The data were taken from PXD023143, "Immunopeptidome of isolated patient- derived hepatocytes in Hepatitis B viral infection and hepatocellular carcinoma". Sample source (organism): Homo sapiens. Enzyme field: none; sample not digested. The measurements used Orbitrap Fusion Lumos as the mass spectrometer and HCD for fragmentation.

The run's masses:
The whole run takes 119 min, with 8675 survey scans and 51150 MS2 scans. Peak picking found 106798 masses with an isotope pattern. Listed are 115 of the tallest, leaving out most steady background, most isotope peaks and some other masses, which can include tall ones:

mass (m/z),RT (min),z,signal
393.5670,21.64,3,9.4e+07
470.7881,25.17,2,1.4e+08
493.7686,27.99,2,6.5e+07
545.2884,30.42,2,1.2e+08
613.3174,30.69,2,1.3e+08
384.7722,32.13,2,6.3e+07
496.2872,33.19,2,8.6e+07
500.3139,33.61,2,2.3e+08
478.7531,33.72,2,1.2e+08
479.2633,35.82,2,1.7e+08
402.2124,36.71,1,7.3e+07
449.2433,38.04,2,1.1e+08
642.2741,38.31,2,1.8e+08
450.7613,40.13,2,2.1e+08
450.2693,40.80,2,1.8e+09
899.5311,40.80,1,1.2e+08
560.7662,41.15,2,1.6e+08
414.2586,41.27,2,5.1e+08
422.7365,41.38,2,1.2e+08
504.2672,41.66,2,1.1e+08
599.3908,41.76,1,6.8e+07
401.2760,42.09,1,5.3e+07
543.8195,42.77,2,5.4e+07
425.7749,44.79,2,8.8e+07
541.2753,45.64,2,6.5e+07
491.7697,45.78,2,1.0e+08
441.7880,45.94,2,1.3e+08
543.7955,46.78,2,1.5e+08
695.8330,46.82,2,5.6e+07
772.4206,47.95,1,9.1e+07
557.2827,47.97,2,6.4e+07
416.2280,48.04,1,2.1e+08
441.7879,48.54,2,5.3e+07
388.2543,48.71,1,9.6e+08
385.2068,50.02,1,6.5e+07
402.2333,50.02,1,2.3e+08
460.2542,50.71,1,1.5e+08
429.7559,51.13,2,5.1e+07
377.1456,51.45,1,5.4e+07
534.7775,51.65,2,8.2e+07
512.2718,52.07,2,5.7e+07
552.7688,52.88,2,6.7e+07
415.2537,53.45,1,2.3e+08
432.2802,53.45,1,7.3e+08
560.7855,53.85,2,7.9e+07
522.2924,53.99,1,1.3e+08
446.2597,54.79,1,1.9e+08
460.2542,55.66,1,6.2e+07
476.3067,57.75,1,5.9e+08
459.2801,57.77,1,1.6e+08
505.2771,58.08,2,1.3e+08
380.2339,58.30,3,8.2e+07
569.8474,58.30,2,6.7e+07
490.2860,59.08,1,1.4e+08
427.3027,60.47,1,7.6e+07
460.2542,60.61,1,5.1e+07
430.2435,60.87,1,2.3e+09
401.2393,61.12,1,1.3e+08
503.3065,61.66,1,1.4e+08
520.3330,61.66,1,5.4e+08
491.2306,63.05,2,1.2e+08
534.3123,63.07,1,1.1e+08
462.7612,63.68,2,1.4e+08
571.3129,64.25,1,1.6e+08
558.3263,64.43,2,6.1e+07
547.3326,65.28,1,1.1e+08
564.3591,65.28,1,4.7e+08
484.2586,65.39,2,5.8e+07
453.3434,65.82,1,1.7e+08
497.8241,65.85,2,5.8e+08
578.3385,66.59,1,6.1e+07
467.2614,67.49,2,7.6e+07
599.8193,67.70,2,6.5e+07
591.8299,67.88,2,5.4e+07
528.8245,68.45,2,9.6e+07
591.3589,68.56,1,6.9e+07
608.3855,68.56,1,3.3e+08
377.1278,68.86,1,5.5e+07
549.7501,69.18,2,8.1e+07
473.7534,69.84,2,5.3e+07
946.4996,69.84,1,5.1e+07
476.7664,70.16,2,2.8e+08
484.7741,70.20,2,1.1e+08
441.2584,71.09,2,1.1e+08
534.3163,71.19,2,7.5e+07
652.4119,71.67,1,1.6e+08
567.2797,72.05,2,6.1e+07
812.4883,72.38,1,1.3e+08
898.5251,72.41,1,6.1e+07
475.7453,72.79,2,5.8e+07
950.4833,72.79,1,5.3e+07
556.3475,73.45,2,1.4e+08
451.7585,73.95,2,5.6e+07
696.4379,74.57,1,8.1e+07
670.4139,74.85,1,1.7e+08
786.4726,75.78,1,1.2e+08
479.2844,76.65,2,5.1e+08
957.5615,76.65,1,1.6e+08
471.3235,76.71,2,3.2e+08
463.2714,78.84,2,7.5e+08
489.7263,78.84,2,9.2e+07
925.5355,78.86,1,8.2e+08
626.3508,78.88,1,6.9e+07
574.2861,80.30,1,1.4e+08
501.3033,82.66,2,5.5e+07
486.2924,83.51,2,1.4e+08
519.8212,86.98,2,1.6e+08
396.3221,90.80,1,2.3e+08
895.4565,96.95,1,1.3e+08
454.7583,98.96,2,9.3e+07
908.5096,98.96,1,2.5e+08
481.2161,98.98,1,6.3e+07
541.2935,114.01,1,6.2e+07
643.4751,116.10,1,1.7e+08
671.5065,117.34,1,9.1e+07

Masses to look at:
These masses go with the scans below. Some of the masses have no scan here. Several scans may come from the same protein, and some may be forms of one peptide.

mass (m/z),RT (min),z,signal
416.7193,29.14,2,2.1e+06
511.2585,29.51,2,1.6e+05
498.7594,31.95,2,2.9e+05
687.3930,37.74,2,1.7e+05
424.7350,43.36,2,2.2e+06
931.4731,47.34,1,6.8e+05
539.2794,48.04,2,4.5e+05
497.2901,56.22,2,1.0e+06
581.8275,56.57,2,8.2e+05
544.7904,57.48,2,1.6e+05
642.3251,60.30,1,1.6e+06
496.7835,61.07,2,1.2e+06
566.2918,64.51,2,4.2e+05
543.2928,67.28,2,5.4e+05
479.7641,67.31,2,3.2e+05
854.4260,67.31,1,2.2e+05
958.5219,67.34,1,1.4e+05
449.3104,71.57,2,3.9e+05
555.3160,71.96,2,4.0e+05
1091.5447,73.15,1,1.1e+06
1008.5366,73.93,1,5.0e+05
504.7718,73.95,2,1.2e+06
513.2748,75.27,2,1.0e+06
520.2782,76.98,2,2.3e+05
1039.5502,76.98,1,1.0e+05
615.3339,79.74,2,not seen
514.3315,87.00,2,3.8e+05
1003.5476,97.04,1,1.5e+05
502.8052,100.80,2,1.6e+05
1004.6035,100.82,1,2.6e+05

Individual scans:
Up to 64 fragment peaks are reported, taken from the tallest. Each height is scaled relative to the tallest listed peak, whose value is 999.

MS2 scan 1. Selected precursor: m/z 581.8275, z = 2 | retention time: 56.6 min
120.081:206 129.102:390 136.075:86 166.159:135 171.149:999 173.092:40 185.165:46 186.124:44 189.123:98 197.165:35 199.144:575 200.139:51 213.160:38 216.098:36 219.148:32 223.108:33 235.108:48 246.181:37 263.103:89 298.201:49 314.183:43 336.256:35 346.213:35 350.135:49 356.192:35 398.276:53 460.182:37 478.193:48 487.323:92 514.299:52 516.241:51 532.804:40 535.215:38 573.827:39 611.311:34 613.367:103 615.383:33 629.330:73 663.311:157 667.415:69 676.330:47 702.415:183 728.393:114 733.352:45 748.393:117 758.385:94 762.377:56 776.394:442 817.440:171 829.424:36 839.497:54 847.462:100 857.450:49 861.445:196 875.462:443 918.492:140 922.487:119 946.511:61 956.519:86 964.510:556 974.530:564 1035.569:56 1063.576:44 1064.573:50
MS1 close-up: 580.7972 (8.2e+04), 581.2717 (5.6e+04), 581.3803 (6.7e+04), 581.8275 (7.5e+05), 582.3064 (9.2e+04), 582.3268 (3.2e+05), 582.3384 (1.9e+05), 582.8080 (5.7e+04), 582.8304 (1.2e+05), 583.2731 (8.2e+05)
Explained peaks: 120.081 (immonium F); 171.149 (a2); 185.165 (int(LV-CO)); 186.124 (int(GK)); 189.123 (y2); 199.144 (b2); 213.160 (int(LV)); 216.098 (int(SQ)); 235.108 (int(FD-CO)); 263.103 (int(FD)); 314.183 (int(QGK)); 346.213 (b3); 350.135 (int(FDS)); 398.276 (int(GKLV)); 478.193 (int(FDSQ)); 487.323 (y5); 615.383 (y6); 676.330 (b6); 702.415 (y7); 733.352 (b7); 817.440 (y8); 861.445 (b8); 956.519 (b9-H2O); 964.510 (y9); 974.530 (b9); 1063.576 (y10); 1064.573 (y10 13C)
ID: VVFDSQGKLVA (0.99)
From: Pantetheinase (VNN1, O95497)

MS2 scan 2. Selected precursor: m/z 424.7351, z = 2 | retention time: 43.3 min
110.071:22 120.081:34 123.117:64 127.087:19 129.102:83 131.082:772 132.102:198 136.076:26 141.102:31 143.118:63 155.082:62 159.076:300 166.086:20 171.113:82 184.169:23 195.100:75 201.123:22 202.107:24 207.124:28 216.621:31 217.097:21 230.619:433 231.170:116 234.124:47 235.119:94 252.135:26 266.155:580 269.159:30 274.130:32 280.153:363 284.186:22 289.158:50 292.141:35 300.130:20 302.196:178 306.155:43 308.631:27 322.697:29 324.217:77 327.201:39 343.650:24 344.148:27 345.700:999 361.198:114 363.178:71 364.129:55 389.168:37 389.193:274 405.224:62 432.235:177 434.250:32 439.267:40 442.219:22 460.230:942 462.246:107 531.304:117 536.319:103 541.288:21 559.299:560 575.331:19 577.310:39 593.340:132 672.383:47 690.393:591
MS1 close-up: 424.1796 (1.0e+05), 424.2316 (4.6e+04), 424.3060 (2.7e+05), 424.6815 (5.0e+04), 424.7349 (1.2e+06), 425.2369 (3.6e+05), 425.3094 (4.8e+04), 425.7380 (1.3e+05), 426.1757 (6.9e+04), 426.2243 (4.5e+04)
Explained peaks: 110.071 (immonium H); 131.082 (a2); 132.102 (y1); 159.076 (b2); 231.170 (y2); 252.135 (int(PGP)); 292.141 (int(GPH)); 306.155 (int(PHA)); 345.700 (y7++); 363.178 (int(GPHA)); 389.193 (int(PGPH)); 405.224 (int(PHAV)); 439.267 (y4); 460.230 (int(PGPHA)); 536.319 (y5); 559.299 (int(PGPHAV)); 593.340 (y6); 690.393 (y7)
ID: SAPGPHAVL (0.99)
From: GTPase IMAP family member 6 (GIMAP6, Q6P9H5)

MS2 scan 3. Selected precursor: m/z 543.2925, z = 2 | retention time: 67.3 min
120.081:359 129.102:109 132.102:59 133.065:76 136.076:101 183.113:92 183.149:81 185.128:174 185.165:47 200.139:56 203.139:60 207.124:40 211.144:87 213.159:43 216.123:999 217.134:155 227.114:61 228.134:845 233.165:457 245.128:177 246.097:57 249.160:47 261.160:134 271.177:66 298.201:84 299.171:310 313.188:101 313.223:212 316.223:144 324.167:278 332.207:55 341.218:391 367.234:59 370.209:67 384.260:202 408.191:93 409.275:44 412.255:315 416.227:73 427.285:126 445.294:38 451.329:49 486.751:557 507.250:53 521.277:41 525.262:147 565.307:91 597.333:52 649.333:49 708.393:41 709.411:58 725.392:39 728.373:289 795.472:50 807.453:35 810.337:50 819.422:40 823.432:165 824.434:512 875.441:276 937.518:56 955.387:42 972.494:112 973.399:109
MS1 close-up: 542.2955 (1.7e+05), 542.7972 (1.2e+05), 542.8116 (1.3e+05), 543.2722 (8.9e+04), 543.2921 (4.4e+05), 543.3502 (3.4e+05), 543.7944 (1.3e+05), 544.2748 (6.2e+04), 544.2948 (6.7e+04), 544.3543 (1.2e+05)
Explained peaks: 120.081 (immonium F); 136.076 (immonium Y); 183.149 (a2); 211.144 (b2); 227.114 (y2); 324.167 (y3); 408.191 (int(PFY)); 486.751 (y8++); 521.277 (b4); 565.307 (y5); 649.333 (int(PFYLQ)); 728.373 (y6); 875.441 (y7); 972.494 (y8)
ID: IPFYLQPHA (0.99)
From: WD repeat-containing protein 48 (WDR48, Q8TAF3)

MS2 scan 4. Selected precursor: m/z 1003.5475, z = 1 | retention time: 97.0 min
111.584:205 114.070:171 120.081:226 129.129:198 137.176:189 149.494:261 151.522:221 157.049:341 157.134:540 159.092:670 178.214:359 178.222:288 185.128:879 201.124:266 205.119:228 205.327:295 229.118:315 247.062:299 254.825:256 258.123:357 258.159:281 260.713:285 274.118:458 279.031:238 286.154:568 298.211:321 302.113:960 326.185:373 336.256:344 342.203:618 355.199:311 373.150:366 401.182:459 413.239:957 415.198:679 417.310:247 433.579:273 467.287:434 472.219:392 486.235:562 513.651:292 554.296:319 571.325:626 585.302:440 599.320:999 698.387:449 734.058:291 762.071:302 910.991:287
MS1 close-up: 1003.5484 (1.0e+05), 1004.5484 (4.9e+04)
Explained peaks: 157.134 (a2); 159.092 (immonium W); 185.128 (b2); 205.119 (y2); 298.211 (b3); 342.203 (int(LLD)); 401.182 (int(DWV)); 413.239 (b4); 415.198 (int(LDW)); 571.325 (a5); 599.320 (b5); 698.387 (b6)
ID: ALLDWVTSV (0.95)
From: Microtubule-actin cross-linking factor 1, isoforms 1/2/3/4/5 (MACF1, Q9UPN3)

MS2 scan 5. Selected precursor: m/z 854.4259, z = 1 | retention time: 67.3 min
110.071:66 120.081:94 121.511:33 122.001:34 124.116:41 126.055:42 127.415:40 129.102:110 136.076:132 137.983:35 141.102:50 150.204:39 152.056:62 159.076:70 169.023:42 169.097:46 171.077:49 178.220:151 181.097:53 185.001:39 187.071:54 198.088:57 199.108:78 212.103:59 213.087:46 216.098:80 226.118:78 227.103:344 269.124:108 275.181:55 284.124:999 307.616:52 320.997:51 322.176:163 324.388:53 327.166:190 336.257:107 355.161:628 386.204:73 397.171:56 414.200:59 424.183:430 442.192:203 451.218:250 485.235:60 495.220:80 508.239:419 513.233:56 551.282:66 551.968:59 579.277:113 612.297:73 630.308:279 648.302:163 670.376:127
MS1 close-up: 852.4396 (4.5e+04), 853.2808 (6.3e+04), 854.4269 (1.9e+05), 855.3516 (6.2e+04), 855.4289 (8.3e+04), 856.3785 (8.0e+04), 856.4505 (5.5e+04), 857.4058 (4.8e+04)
Explained peaks: 198.088 (int(GAS-H2O)); 216.098 (int(GAS)); 284.124 (int(PEG)); 322.176 (b3); 355.161 (int(PEGA)); 386.204 (y5-H2O); 442.192 (int(PEGAS)); 451.218 (b4); 508.239 (b5); 513.233 (int(PEGASA)); 551.282 (a6); 579.277 (b6); 612.297 (y7-H2O); 630.308 (y7); 648.302 (b7-H2O)
ID: (-17.03)-QLPEGASAV (0.99)
From: Charged multivesicular body protein 1a (CHMP1A, Q9HD42)

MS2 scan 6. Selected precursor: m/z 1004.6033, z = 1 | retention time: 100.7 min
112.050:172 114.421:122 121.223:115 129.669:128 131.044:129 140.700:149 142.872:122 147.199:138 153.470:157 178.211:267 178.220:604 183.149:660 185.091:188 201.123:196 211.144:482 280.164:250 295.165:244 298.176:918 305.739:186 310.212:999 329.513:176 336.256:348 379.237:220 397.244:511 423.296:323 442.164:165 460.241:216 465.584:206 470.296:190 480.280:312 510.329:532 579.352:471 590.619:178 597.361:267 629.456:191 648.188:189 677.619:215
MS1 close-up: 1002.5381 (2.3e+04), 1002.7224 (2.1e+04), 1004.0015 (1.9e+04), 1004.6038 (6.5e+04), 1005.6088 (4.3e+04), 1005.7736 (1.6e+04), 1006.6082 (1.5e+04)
Explained peaks: 183.149 (a2); 211.144 (b2); 295.165 (y2); 310.212 (b3); 379.237 (b4-H2O); 397.244 (b4); 579.352 (b6-H2O); 597.361 (b6)
ID: LPVSSLLLY (0.85) or something else (0.15)
From: CAAX prenyl protease 1 homolog (ZMPSTE24, O75844)

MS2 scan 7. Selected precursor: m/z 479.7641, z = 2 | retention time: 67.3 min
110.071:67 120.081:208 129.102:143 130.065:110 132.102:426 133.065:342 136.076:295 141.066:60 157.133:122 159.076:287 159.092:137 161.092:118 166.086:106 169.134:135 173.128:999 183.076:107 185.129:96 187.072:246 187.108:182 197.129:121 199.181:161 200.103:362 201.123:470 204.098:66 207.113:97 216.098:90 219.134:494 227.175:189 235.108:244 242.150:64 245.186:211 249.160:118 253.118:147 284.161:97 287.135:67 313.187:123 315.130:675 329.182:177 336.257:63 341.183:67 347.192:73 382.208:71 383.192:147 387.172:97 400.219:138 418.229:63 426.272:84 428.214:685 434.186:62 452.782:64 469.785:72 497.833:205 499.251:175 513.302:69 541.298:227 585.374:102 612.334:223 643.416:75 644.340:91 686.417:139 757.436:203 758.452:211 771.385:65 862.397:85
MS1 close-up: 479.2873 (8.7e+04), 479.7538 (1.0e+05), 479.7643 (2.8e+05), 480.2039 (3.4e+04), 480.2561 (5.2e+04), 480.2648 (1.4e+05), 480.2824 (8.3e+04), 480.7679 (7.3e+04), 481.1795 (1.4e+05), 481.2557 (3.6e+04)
Explained peaks: 132.102 (y1); 159.076 (a2); 187.072 (b2); 201.123 (y2-H2O); 219.134 (y2); 287.135 (a3); 313.187 (int(AQL)); 315.130 (b3); 329.182 (y3-H2O); 347.192 (y3); 400.219 (y4-H2O); 418.229 (y4); 426.272 (int(AQLI)); 428.214 (b4); 513.302 (y5-H2O); 541.298 (b5); 612.334 (b6)
ID: DAQLIAQSI (0.98)
From: Amyloid-beta A4 precursor protein-binding family A member 1 (APBA1, Q02410) (or a close relative)

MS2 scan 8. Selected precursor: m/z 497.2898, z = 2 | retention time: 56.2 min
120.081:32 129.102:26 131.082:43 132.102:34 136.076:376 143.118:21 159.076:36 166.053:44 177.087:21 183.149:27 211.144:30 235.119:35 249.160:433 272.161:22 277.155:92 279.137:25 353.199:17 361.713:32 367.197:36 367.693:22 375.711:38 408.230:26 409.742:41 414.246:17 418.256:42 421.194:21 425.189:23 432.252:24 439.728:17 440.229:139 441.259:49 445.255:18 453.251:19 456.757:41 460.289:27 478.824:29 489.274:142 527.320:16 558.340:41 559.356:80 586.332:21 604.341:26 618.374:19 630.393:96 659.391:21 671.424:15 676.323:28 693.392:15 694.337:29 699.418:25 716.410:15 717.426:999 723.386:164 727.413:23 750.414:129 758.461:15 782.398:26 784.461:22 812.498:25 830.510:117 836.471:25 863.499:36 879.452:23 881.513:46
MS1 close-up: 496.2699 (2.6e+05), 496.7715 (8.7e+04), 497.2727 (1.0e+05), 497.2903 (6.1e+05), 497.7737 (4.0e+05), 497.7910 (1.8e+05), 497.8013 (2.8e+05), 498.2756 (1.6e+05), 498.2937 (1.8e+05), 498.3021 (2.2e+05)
Explained peaks: 131.082 (int(SA-CO)); 132.102 (y1); 136.076 (immonium Y); 159.076 (int(SA)); 249.160 (a2); 272.161 (int(LSA)); 277.155 (b2); 414.246 (int(SAVR)); 460.289 (y4); 559.356 (y5); 630.393 (y6); 699.418 (y7-H2O); 717.426 (y7); 812.498 (y8-H2O); 830.510 (y8)
ID: YLSAVRATL (0.99)
From: Actin-related protein 2/3 complex subunit 4 (ARPC4, P59998)

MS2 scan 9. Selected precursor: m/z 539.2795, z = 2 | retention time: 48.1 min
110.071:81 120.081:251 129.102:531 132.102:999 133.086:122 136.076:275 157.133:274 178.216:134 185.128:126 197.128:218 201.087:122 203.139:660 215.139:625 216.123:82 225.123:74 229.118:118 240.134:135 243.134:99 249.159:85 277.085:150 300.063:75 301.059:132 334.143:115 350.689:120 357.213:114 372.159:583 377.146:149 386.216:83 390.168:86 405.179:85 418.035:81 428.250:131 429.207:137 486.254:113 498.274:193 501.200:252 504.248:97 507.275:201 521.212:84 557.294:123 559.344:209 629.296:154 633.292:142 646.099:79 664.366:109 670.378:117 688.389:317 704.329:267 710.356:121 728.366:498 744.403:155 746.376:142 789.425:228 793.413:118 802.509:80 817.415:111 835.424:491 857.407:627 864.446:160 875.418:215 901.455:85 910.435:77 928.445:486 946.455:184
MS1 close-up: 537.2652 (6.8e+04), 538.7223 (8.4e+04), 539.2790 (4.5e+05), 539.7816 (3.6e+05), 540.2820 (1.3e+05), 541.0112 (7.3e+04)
Explained peaks: 132.102 (y1); 185.128 (y2-H2O); 201.087 (int(EA)); 203.139 (y2); 215.139 (a2); 225.123 (b2-H2O); 229.118 (int(VE)); 243.134 (b2); 277.085 (int(M(+15.99)E)); 357.213 (int(EKV)); 372.159 (b3-H2O); 390.168 (b3); 405.179 (int(M(+15.99)EK)); 428.250 (int(KVEA)); 429.207 (b7-H2O++); 486.254 (int(EKVE)); 501.200 (b4-H2O); 504.248 (int(M(+15.99)EKV)); 559.344 (y5); 629.296 (b5-H2O); 670.378 (y6-H2O); 688.389 (y6); 728.366 (b6-H2O); 746.376 (b6); 817.415 (y7-H2O); 835.424 (y7); 857.407 (b7-H2O); 875.418 (b7); 928.445 (b8-H2O); 946.455 (b8)
ID: ELM(+15.99)EKVEAI (0.99)
From: GTPase IMAP family member 6 (GIMAP6, Q6P9H5)

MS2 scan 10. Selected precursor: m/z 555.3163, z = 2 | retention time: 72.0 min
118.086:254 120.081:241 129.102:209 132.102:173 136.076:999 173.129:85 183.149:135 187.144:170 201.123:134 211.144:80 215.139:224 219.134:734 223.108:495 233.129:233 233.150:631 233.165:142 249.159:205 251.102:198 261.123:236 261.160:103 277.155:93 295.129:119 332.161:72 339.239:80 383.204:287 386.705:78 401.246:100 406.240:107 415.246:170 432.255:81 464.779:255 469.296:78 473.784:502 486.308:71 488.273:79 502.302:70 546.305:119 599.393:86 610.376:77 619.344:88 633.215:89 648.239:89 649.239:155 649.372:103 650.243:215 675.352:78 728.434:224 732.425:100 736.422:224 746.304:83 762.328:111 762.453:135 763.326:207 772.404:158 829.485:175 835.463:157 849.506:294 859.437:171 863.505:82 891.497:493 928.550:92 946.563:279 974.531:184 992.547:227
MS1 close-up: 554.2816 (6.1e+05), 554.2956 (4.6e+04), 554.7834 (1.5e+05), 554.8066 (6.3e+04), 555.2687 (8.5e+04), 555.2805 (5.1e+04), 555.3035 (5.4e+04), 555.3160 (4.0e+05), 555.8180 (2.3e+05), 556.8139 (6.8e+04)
Explained peaks: 118.086 (y1); 120.081 (immonium F); 136.076 (immonium Y); 183.149 (int(PI-CO)); 201.123 (y2-H2O); 211.144 (int(PI)); 219.134 (y2); 233.129 (a2); 233.165 (int(FI-CO)); 261.123 (b2); 261.160 (int(FI)); 339.239 (int(PIK)); 464.779 (y8-H2O++); 473.784 (y8++); 486.308 (int(PIKF)); 502.302 (b4); 546.305 (precursor-H2O++); 599.393 (int(PIKFI)); 649.372 (b5); 728.434 (int(PIKFIE)); 736.422 (y6); 762.453 (b6); 849.506 (y7); 863.505 (a7); 891.497 (b7); 928.550 (y8-H2O); 946.563 (y8); 974.531 (b8-H2O); 992.547 (b8)
ID: YPIKFIETV (0.99)
From: Transmembrane protein 47 (TMEM47, Q9BQJ4)

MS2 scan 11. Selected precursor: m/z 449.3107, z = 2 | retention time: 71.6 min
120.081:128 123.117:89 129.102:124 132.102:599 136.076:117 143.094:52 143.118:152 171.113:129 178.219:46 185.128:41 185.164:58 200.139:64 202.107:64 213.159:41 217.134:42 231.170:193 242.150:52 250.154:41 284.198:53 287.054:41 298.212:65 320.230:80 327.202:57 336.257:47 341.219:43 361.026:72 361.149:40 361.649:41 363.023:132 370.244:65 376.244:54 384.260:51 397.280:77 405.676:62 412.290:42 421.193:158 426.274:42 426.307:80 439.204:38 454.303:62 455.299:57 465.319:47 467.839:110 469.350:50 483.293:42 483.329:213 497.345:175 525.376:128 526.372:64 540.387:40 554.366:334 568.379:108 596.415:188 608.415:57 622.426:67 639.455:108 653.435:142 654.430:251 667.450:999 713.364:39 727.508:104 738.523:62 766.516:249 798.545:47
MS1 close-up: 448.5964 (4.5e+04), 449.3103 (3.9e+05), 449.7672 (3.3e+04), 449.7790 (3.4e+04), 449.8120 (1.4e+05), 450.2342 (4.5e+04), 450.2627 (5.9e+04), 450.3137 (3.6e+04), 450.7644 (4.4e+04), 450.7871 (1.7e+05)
Explained peaks: 132.102 (y1); 143.118 (a2); 171.113 (b2); 185.128 (int(IA)); 200.139 (int(AK)); 213.159 (y2-H2O); 231.170 (y2); 242.150 (b3); 284.198 (int(ALV)); 298.212 (int(IAL)); 370.244 (b4); 384.260 (int(AAKI)); 397.280 (y4-H2O); 426.307 (int(KIAL)); 465.319 (b5-H2O); 483.329 (b5); 526.372 (a6); 554.366 (b6); 639.455 (a7); 667.450 (b7); 727.508 (y7); 738.523 (a8); 766.516 (b8); 798.545 (y8)
ID: VAAKIALVI (0.99)
From: Microtubule-actin cross-linking factor 1, isoforms 1/2/3/4/5 (MACF1, Q9UPN3)

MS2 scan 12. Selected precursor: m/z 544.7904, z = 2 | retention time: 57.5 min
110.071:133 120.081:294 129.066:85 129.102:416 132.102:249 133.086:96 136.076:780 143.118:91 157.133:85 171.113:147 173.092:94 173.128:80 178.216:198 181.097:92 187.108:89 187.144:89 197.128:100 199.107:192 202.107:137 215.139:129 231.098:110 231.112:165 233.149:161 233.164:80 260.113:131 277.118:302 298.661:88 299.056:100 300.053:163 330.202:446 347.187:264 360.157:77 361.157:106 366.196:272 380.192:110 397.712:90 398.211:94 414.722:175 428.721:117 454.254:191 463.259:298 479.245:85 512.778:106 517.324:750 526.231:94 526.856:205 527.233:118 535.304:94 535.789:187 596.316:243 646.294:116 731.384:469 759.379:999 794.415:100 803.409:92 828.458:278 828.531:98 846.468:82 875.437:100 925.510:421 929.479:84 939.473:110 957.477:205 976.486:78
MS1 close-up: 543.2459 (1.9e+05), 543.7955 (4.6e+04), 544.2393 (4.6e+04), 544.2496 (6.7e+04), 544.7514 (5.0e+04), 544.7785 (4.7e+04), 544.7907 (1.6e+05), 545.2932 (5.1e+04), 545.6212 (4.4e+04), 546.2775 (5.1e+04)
Explained peaks: 132.102 (y1); 136.076 (immonium Y); 215.139 (y2-H2O); 233.149 (y2); 330.202 (y3); 380.192 (b6++); 428.721 (b7++); 454.254 (y8-H2O++); 463.259 (y8++); 479.245 (b8++); 535.789 (precursor-H2O++); 596.316 (int(PDRNL)); 646.294 (b5); 731.384 (a6); 759.379 (b6); 828.458 (y7); 925.510 (y8); 929.479 (a8); 939.473 (b8-H2O); 957.477 (b8)
ID: YPDRNLPTI (0.99)
From: Phosducin-like protein 3 (PDCL3, Q9H2J4)

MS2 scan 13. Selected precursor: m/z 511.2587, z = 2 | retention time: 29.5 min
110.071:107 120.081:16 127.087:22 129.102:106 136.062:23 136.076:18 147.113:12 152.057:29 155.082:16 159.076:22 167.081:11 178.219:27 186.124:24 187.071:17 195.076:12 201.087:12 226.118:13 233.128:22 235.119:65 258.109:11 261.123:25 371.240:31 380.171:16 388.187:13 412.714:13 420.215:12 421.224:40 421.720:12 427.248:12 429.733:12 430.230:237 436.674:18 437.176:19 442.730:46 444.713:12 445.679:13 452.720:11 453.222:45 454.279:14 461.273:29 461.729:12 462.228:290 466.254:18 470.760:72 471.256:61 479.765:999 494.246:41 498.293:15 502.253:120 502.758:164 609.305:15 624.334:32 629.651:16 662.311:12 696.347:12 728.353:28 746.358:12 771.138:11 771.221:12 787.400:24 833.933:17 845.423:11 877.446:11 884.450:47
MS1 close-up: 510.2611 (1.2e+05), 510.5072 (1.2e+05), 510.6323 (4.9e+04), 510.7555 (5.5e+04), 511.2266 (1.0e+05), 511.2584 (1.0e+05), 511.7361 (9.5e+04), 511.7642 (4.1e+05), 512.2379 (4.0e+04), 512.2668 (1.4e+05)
Explained peaks: 110.071 (immonium H); 136.076 (immonium Y); 235.119 (b2); 380.171 (b3-H2O); 442.730 (y8++); 452.720 (b8++); 461.273 (y5); 502.253 (precursor-H2O++); 624.334 (y6); 728.353 (b6-H2O); 746.358 (b6); 787.400 (y7); 884.450 (y8)
ID: HPYYGKTGV (0.99)
From: Glucoside xylosyltransferase 1 (GXYLT1, Q4G148)

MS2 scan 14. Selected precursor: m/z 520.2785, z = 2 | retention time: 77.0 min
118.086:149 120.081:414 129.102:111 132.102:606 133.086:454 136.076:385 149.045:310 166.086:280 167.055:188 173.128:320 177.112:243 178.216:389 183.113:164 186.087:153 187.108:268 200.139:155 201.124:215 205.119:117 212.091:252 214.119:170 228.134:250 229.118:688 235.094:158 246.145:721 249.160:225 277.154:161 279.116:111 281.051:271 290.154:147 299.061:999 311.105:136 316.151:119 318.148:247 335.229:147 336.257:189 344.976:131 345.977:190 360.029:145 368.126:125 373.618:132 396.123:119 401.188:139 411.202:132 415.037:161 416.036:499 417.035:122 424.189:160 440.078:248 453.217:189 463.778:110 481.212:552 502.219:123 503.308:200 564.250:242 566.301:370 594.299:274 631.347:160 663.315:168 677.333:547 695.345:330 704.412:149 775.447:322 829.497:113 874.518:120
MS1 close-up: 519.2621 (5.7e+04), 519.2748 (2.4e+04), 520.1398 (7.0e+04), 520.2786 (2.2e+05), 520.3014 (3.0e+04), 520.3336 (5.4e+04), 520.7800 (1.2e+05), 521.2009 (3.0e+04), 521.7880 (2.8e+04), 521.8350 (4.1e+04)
Explained peaks: 132.102 (y1); 136.076 (immonium Y); 228.134 (y2-H2O); 229.118 (y2-NH3); 246.145 (y2); 249.160 (a2); 277.154 (b2); 318.148 (int(M(+15.99)GI)); 368.126 (int(YM(+15.99)G)); 424.189 (b3); 453.217 (a4); 481.212 (b4); 566.301 (a5); 594.299 (b5); 631.347 (b6-CH4SO); 677.333 (b6-H2O); 695.345 (b6)
ID: IYM(+15.99)GITVNL (0.99)
From: WASH complex subunit 5 (WASHC5, Q12768)

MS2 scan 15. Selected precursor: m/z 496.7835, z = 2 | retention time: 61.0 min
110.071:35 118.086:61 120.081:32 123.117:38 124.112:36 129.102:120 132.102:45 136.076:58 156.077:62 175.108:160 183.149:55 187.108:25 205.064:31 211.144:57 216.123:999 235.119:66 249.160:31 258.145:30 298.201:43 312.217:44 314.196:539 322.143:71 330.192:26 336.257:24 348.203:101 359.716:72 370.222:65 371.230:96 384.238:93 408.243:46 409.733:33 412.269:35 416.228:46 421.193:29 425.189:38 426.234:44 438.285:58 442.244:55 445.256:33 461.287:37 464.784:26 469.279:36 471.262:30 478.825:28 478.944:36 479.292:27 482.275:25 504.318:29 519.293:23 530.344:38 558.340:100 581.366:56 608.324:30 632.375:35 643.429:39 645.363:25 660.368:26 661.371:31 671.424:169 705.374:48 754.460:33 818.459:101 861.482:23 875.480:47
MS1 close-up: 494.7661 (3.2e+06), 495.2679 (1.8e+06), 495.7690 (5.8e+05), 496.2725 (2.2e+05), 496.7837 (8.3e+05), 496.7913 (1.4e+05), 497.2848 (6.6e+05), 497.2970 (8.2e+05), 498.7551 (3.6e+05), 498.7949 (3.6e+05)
Explained peaks: 110.071 (immonium H); 118.086 (y1); 175.108 (y2); 183.149 (a2); 211.144 (b2); 258.145 (y3-CH4SO); 322.143 (y3); 330.192 (b3-H2O); 348.203 (b3); 371.230 (y4-CH4SO); 409.733 (b7++); 445.256 (b4); 461.287 (int(HPLI)); 464.784 (precursor-CH4SO++); 471.262 (int(PLIM(+15.99))); 530.344 (a5); 558.340 (b5); 581.366 (y6-CH4SO); 643.429 (a6); 645.363 (y6); 671.424 (b6); 705.374 (int(PHPLIM(+15.99))); 754.460 (b7-CH4SO); 818.459 (b7); 875.480 (b8)
ID: IPHPLIM(+15.99)GV (0.99)
From: COP9 signalosome complex subunit 2 (COPS2, P61201)

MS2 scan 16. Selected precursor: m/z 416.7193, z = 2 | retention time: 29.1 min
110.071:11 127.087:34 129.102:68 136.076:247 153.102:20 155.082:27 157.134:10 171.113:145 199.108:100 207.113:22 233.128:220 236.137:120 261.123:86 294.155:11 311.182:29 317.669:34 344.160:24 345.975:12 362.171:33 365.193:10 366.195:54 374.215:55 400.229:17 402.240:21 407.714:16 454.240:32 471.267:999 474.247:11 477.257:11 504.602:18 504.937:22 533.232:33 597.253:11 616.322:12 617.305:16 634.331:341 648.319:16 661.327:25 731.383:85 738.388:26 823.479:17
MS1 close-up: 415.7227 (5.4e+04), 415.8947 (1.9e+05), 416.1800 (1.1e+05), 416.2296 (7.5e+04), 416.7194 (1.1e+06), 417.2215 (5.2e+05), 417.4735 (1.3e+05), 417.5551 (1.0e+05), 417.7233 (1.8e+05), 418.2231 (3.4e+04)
Explained peaks: 127.087 (int(PG-CO)); 136.076 (immonium Y); 155.082 (int(PG)); 171.113 (a2); 199.108 (b2); 233.128 (int(PY-CO)); 236.137 (y5++); 261.123 (int(PY)); 311.182 (int(PGR)); 317.669 (y6++); 344.160 (b3-H2O); 362.171 (b3); 366.195 (y7++); 374.215 (y4); 407.714 (precursor-H2O++); 454.240 (y5-NH3); 471.267 (y5); 474.247 (int(YPGR)); 617.305 (y6-NH3); 634.331 (y6); 731.383 (y7)
ID: TPYPGRAA (0.99)
From: Cbp/p300-interacting transactivator 4 (CITED4, Q96RK1)

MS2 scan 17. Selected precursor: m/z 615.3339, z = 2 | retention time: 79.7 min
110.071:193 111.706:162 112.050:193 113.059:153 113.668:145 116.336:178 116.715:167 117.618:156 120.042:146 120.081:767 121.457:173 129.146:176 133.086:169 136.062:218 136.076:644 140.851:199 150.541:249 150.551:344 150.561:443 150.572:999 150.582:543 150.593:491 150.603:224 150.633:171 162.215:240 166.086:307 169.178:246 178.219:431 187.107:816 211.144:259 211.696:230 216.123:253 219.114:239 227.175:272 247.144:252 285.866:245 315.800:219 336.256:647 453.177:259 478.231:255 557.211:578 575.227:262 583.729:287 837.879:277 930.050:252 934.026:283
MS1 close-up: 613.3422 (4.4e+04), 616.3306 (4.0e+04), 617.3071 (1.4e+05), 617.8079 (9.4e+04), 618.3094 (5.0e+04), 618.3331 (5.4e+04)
Explained peaks: no assignments
ID: none found

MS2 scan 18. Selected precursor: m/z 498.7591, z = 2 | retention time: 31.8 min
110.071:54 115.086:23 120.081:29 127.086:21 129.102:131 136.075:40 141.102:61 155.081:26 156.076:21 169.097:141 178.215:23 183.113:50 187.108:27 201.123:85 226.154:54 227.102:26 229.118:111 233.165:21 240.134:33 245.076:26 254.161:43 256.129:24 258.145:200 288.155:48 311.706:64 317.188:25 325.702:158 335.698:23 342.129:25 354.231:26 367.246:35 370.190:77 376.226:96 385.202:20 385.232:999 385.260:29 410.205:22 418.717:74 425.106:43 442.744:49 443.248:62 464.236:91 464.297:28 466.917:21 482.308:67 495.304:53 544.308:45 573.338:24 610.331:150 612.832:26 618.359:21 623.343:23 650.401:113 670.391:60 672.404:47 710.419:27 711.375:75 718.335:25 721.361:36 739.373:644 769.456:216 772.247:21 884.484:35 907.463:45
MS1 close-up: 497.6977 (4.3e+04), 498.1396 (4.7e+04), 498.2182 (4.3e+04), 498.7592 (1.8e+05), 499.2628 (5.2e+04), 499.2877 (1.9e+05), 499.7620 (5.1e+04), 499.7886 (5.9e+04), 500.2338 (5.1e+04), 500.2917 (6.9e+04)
Explained peaks: 240.134 (y3-H2O); 254.161 (b2); 258.145 (y3); 342.129 (int(DEP)); 367.246 (b3); 370.190 (b6++); 410.205 (b7-NH3++); 418.717 (b7++); 495.304 (b4); 610.331 (b5); 711.375 (a6); 721.361 (b6-H2O); 739.373 (b6); 907.463 (b8)
ID: RPLQDEPAA (0.99)
From: Zinc finger CCHC domain-containing protein 3 (ZCCHC3, Q9NUD5)

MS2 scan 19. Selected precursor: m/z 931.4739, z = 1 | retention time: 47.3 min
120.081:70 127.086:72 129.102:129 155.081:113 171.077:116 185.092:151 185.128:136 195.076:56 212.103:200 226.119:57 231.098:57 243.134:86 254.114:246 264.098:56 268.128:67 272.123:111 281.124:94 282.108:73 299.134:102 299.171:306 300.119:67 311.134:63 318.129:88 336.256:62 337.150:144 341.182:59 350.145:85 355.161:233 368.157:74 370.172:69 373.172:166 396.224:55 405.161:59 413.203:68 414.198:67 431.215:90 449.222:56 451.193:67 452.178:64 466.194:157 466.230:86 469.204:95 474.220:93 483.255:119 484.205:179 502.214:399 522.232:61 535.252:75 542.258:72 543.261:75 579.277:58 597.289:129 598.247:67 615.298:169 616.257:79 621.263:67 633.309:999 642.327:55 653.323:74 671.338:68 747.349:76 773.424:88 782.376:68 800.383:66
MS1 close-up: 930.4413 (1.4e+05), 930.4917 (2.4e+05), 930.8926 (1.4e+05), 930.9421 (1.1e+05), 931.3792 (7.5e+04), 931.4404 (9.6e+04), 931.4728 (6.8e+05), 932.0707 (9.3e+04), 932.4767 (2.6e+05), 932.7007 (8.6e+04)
Explained peaks: 185.128 (b2); 243.134 (y2-H2O); 254.114 (int(PSS-H2O)); 272.123 (int(PSS)); 281.124 (int(NPS-H2O)); 299.134 (int(NPS)); 299.171 (b3); 300.119 (int(STE-H2O)); 318.129 (int(STE)); 370.172 (int(ANPS)); 373.172 (int(PSST)); 396.224 (b4); 405.161 (int(SSTE)); 431.215 (y4-H2O); 449.222 (y4); 466.230 (b5-NH3); 483.255 (b5); 502.214 (int(PSSTE)); 615.298 (y6-H2O); 633.309 (y6); 653.323 (b7-H2O); 671.338 (b7); 747.349 (y7); 782.376 (b8-H2O); 800.383 (b8)
ID: IANPSSTEI (0.99)
From: Myoneurin (MYNN, Q9NPC7)

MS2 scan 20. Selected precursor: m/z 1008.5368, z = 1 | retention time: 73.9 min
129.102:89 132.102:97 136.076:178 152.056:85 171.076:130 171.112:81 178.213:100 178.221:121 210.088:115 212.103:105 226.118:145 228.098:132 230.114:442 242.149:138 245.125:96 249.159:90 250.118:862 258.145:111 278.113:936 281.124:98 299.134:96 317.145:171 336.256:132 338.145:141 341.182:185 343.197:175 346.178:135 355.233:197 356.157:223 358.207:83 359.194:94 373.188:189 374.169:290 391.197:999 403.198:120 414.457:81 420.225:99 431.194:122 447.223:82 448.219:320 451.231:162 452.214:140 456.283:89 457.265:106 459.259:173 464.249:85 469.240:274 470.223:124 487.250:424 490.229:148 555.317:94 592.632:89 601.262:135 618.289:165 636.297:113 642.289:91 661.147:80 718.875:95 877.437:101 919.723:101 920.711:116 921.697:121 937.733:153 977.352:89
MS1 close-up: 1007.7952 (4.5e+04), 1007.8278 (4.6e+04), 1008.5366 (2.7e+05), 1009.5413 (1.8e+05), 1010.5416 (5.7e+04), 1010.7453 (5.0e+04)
Explained peaks: 132.102 (y1); 136.076 (immonium Y); 250.118 (a2); 258.145 (int(LGS)); 278.113 (b2); 299.134 (int(STQ-H2O)); 317.145 (int(STQ)); 343.197 (int(TQL)); 355.233 (y3-H2O); 359.194 (int(LGST)); 374.169 (int(GSTQ)); 391.197 (b3); 420.225 (a4); 431.194 (b4-NH3); 448.219 (b4); 456.283 (y4-H2O); 457.265 (y4-NH3); 618.289 (b6-H2O); 636.297 (b6); 877.437 (b8)
ID: NYLGSTQLL (0.98)
From: Amyloid-beta A4 precursor protein-binding family A member 1 (APBA1, Q02410) (or a close relative)

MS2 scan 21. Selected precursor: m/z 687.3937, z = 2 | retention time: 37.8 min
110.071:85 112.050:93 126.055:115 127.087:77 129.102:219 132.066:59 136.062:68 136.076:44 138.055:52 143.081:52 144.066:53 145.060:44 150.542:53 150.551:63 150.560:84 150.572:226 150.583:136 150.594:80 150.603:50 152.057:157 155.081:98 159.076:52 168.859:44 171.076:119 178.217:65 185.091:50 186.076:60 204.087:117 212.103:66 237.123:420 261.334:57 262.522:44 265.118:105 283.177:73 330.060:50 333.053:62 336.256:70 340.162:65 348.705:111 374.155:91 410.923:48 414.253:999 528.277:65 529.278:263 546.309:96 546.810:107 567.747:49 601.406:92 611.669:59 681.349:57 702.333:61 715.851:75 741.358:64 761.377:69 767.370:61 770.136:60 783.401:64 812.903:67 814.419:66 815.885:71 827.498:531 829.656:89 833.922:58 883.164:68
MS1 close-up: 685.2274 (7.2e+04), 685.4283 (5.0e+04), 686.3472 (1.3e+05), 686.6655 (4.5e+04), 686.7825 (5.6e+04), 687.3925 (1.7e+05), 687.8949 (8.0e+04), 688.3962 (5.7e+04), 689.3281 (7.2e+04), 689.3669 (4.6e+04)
Explained peaks: no assignments
ID: no peptide assigned

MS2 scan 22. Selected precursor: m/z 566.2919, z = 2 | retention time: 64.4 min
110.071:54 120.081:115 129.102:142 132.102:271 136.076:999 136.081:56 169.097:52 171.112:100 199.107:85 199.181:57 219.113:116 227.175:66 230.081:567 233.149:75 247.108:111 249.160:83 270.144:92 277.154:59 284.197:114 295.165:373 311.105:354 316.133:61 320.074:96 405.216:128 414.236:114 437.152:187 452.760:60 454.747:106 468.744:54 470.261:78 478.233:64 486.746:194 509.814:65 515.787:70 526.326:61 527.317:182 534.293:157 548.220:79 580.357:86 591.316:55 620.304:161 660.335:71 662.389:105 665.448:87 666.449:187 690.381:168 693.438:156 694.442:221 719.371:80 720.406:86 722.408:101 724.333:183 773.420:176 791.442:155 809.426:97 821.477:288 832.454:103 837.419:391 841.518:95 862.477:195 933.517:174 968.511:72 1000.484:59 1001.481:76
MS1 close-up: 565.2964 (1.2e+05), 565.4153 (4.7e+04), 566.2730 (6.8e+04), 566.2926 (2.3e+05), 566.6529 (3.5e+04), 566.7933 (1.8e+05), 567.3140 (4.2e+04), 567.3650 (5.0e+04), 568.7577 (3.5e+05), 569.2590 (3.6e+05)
Explained peaks: 132.102 (y1); 136.076 (immonium Y); 247.108 (b2-CH4SO); 277.154 (y2-H2O); 295.165 (y2); 311.105 (b2); 414.236 (int(VDKA)); 534.293 (precursor-CH4SO++); 660.335 (b6-CH4SO); 722.408 (y6); 724.333 (b6); 773.420 (b7-CH4SO); 809.426 (a7); 821.477 (y7); 837.419 (b7); 968.511 (y8); 1000.484 (b8)
ID: YM(+15.99)VDKALYL (0.99)
From: Ecto-NOX disulfide-thiol exchanger 2 (ENOX2, Q16206)
Further peaks fit a co-eluting peptide: TPAAALDRFVA/2 at m/z 566.31, with 199.107 (b2); 270.144 (b3); 720.406 (y6); 791.442 (y7); 862.477 (y8); 933.517 (y9)

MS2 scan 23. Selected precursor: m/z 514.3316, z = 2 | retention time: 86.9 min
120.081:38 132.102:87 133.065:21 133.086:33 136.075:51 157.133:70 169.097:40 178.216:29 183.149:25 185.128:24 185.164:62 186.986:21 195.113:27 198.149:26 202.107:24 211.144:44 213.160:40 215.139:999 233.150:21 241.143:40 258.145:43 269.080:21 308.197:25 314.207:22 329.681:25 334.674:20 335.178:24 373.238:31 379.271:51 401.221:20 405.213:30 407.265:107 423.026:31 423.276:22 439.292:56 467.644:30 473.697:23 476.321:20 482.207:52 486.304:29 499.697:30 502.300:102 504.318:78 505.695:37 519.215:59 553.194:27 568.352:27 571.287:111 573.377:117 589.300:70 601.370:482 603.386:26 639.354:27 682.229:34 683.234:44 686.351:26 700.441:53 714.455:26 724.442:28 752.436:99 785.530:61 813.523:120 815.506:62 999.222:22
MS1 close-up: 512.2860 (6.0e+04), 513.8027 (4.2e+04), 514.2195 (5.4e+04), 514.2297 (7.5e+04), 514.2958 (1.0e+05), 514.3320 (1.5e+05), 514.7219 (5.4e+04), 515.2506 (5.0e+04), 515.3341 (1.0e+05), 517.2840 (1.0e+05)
Explained peaks: 183.149 (int(LP-CO)); 185.164 (a2); 195.113 (int(PP)); 211.144 (int(LP)); 213.160 (b2); 215.139 (y2); 308.197 (int(LPP)); 314.207 (y3); 379.271 (a4); 407.265 (b4); 476.321 (a5); 486.304 (b5-H2O); 502.300 (int(PPPPL)); 504.318 (b5); 573.377 (a6); 601.370 (b6); 714.455 (b7); 785.530 (a8); 813.523 (b8); 815.506 (y8)
ID: VLPPPPLVPV (0.99)
From: Angiopoietin-related protein 6 (ANGPTL6, Q8NI99)

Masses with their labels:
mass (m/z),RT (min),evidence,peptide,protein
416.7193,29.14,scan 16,TPYPGRAA,CITED4
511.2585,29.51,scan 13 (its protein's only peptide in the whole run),HPYYGKTGV,GXYLT1 (rests on one peptide)
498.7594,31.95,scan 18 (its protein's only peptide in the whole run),RPLQDEPAA,ZCCHC3 (rests on one peptide)
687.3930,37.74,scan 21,unknown,-
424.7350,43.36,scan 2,SAPGPHAVL,GIMAP6
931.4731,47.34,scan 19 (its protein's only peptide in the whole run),IANPSSTEI,MYNN (rests on one peptide)
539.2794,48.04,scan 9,ELM(+15.99)EKVEAI,GIMAP6
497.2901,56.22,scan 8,YLSAVRATL,ARPC4
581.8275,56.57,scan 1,VVFDSQGKLVA,VNN1
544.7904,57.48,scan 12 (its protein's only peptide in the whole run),YPDRNLPTI,PDCL3 (rests on one peptide)
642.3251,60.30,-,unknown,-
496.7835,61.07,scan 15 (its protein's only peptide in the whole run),IPHPLIM(+15.99)GV,COPS2 (rests on one peptide)
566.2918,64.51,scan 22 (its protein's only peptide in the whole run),YM(+15.99)VDKALYL,ENOX2 (rests on one peptide)
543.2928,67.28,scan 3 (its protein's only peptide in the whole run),IPFYLQPHA,WDR48 (rests on one peptide)
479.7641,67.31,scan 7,DAQLIAQSI,APBA1 (or a close relative)
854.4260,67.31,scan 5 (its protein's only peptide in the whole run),(-17.03)-QLPEGASAV,CHMP1A (rests on one peptide)
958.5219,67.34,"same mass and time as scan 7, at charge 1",DAQLIAQSI,APBA1 (or a close relative)
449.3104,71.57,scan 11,VAAKIALVI,MACF1
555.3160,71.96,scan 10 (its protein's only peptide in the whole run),YPIKFIETV,TMEM47 (rests on one peptide)
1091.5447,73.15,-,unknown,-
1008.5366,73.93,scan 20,NYLGSTQLL,APBA1 (or a close relative)
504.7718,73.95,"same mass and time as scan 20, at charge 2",NYLGSTQLL,APBA1 (or a close relative)
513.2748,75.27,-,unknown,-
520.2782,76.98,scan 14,IYM(+15.99)GITVNL,WASHC5
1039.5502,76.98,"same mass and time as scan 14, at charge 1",IYM(+15.99)GITVNL,WASHC5
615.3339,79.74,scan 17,unknown,-
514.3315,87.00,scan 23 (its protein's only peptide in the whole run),VLPPPPLVPV,ANGPTL6 (rests on one peptide)
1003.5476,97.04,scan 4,ALLDWVTSV,MACF1
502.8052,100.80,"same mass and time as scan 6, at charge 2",LPVSSLLLY,ZMPSTE24
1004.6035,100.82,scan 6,LPVSSLLLY,ZMPSTE24

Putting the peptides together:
- Scans 2 and 9: 2 peptides of GTPase IMAP family member 6 (GIMAP6, Q6P9H5). These scans cover residues 119-127 and 214-222 of its 292 residues.
- Scans 4 and 11: 2 peptides of Microtubule-actin cross-linking factor 1, isoforms 1/2/3/4/5 (MACF1, Q9UPN3). These scans cover residues 1838-1846 and 3754-3762 of its 7388 residues.
- Scans 7 and 20: 2 peptides of Amyloid-beta A4 precursor protein-binding family A member 1 (APBA1, Q02410). These scans cover residues 464-472 and 596-604 of its 837 residues. Each could also come from a close relative.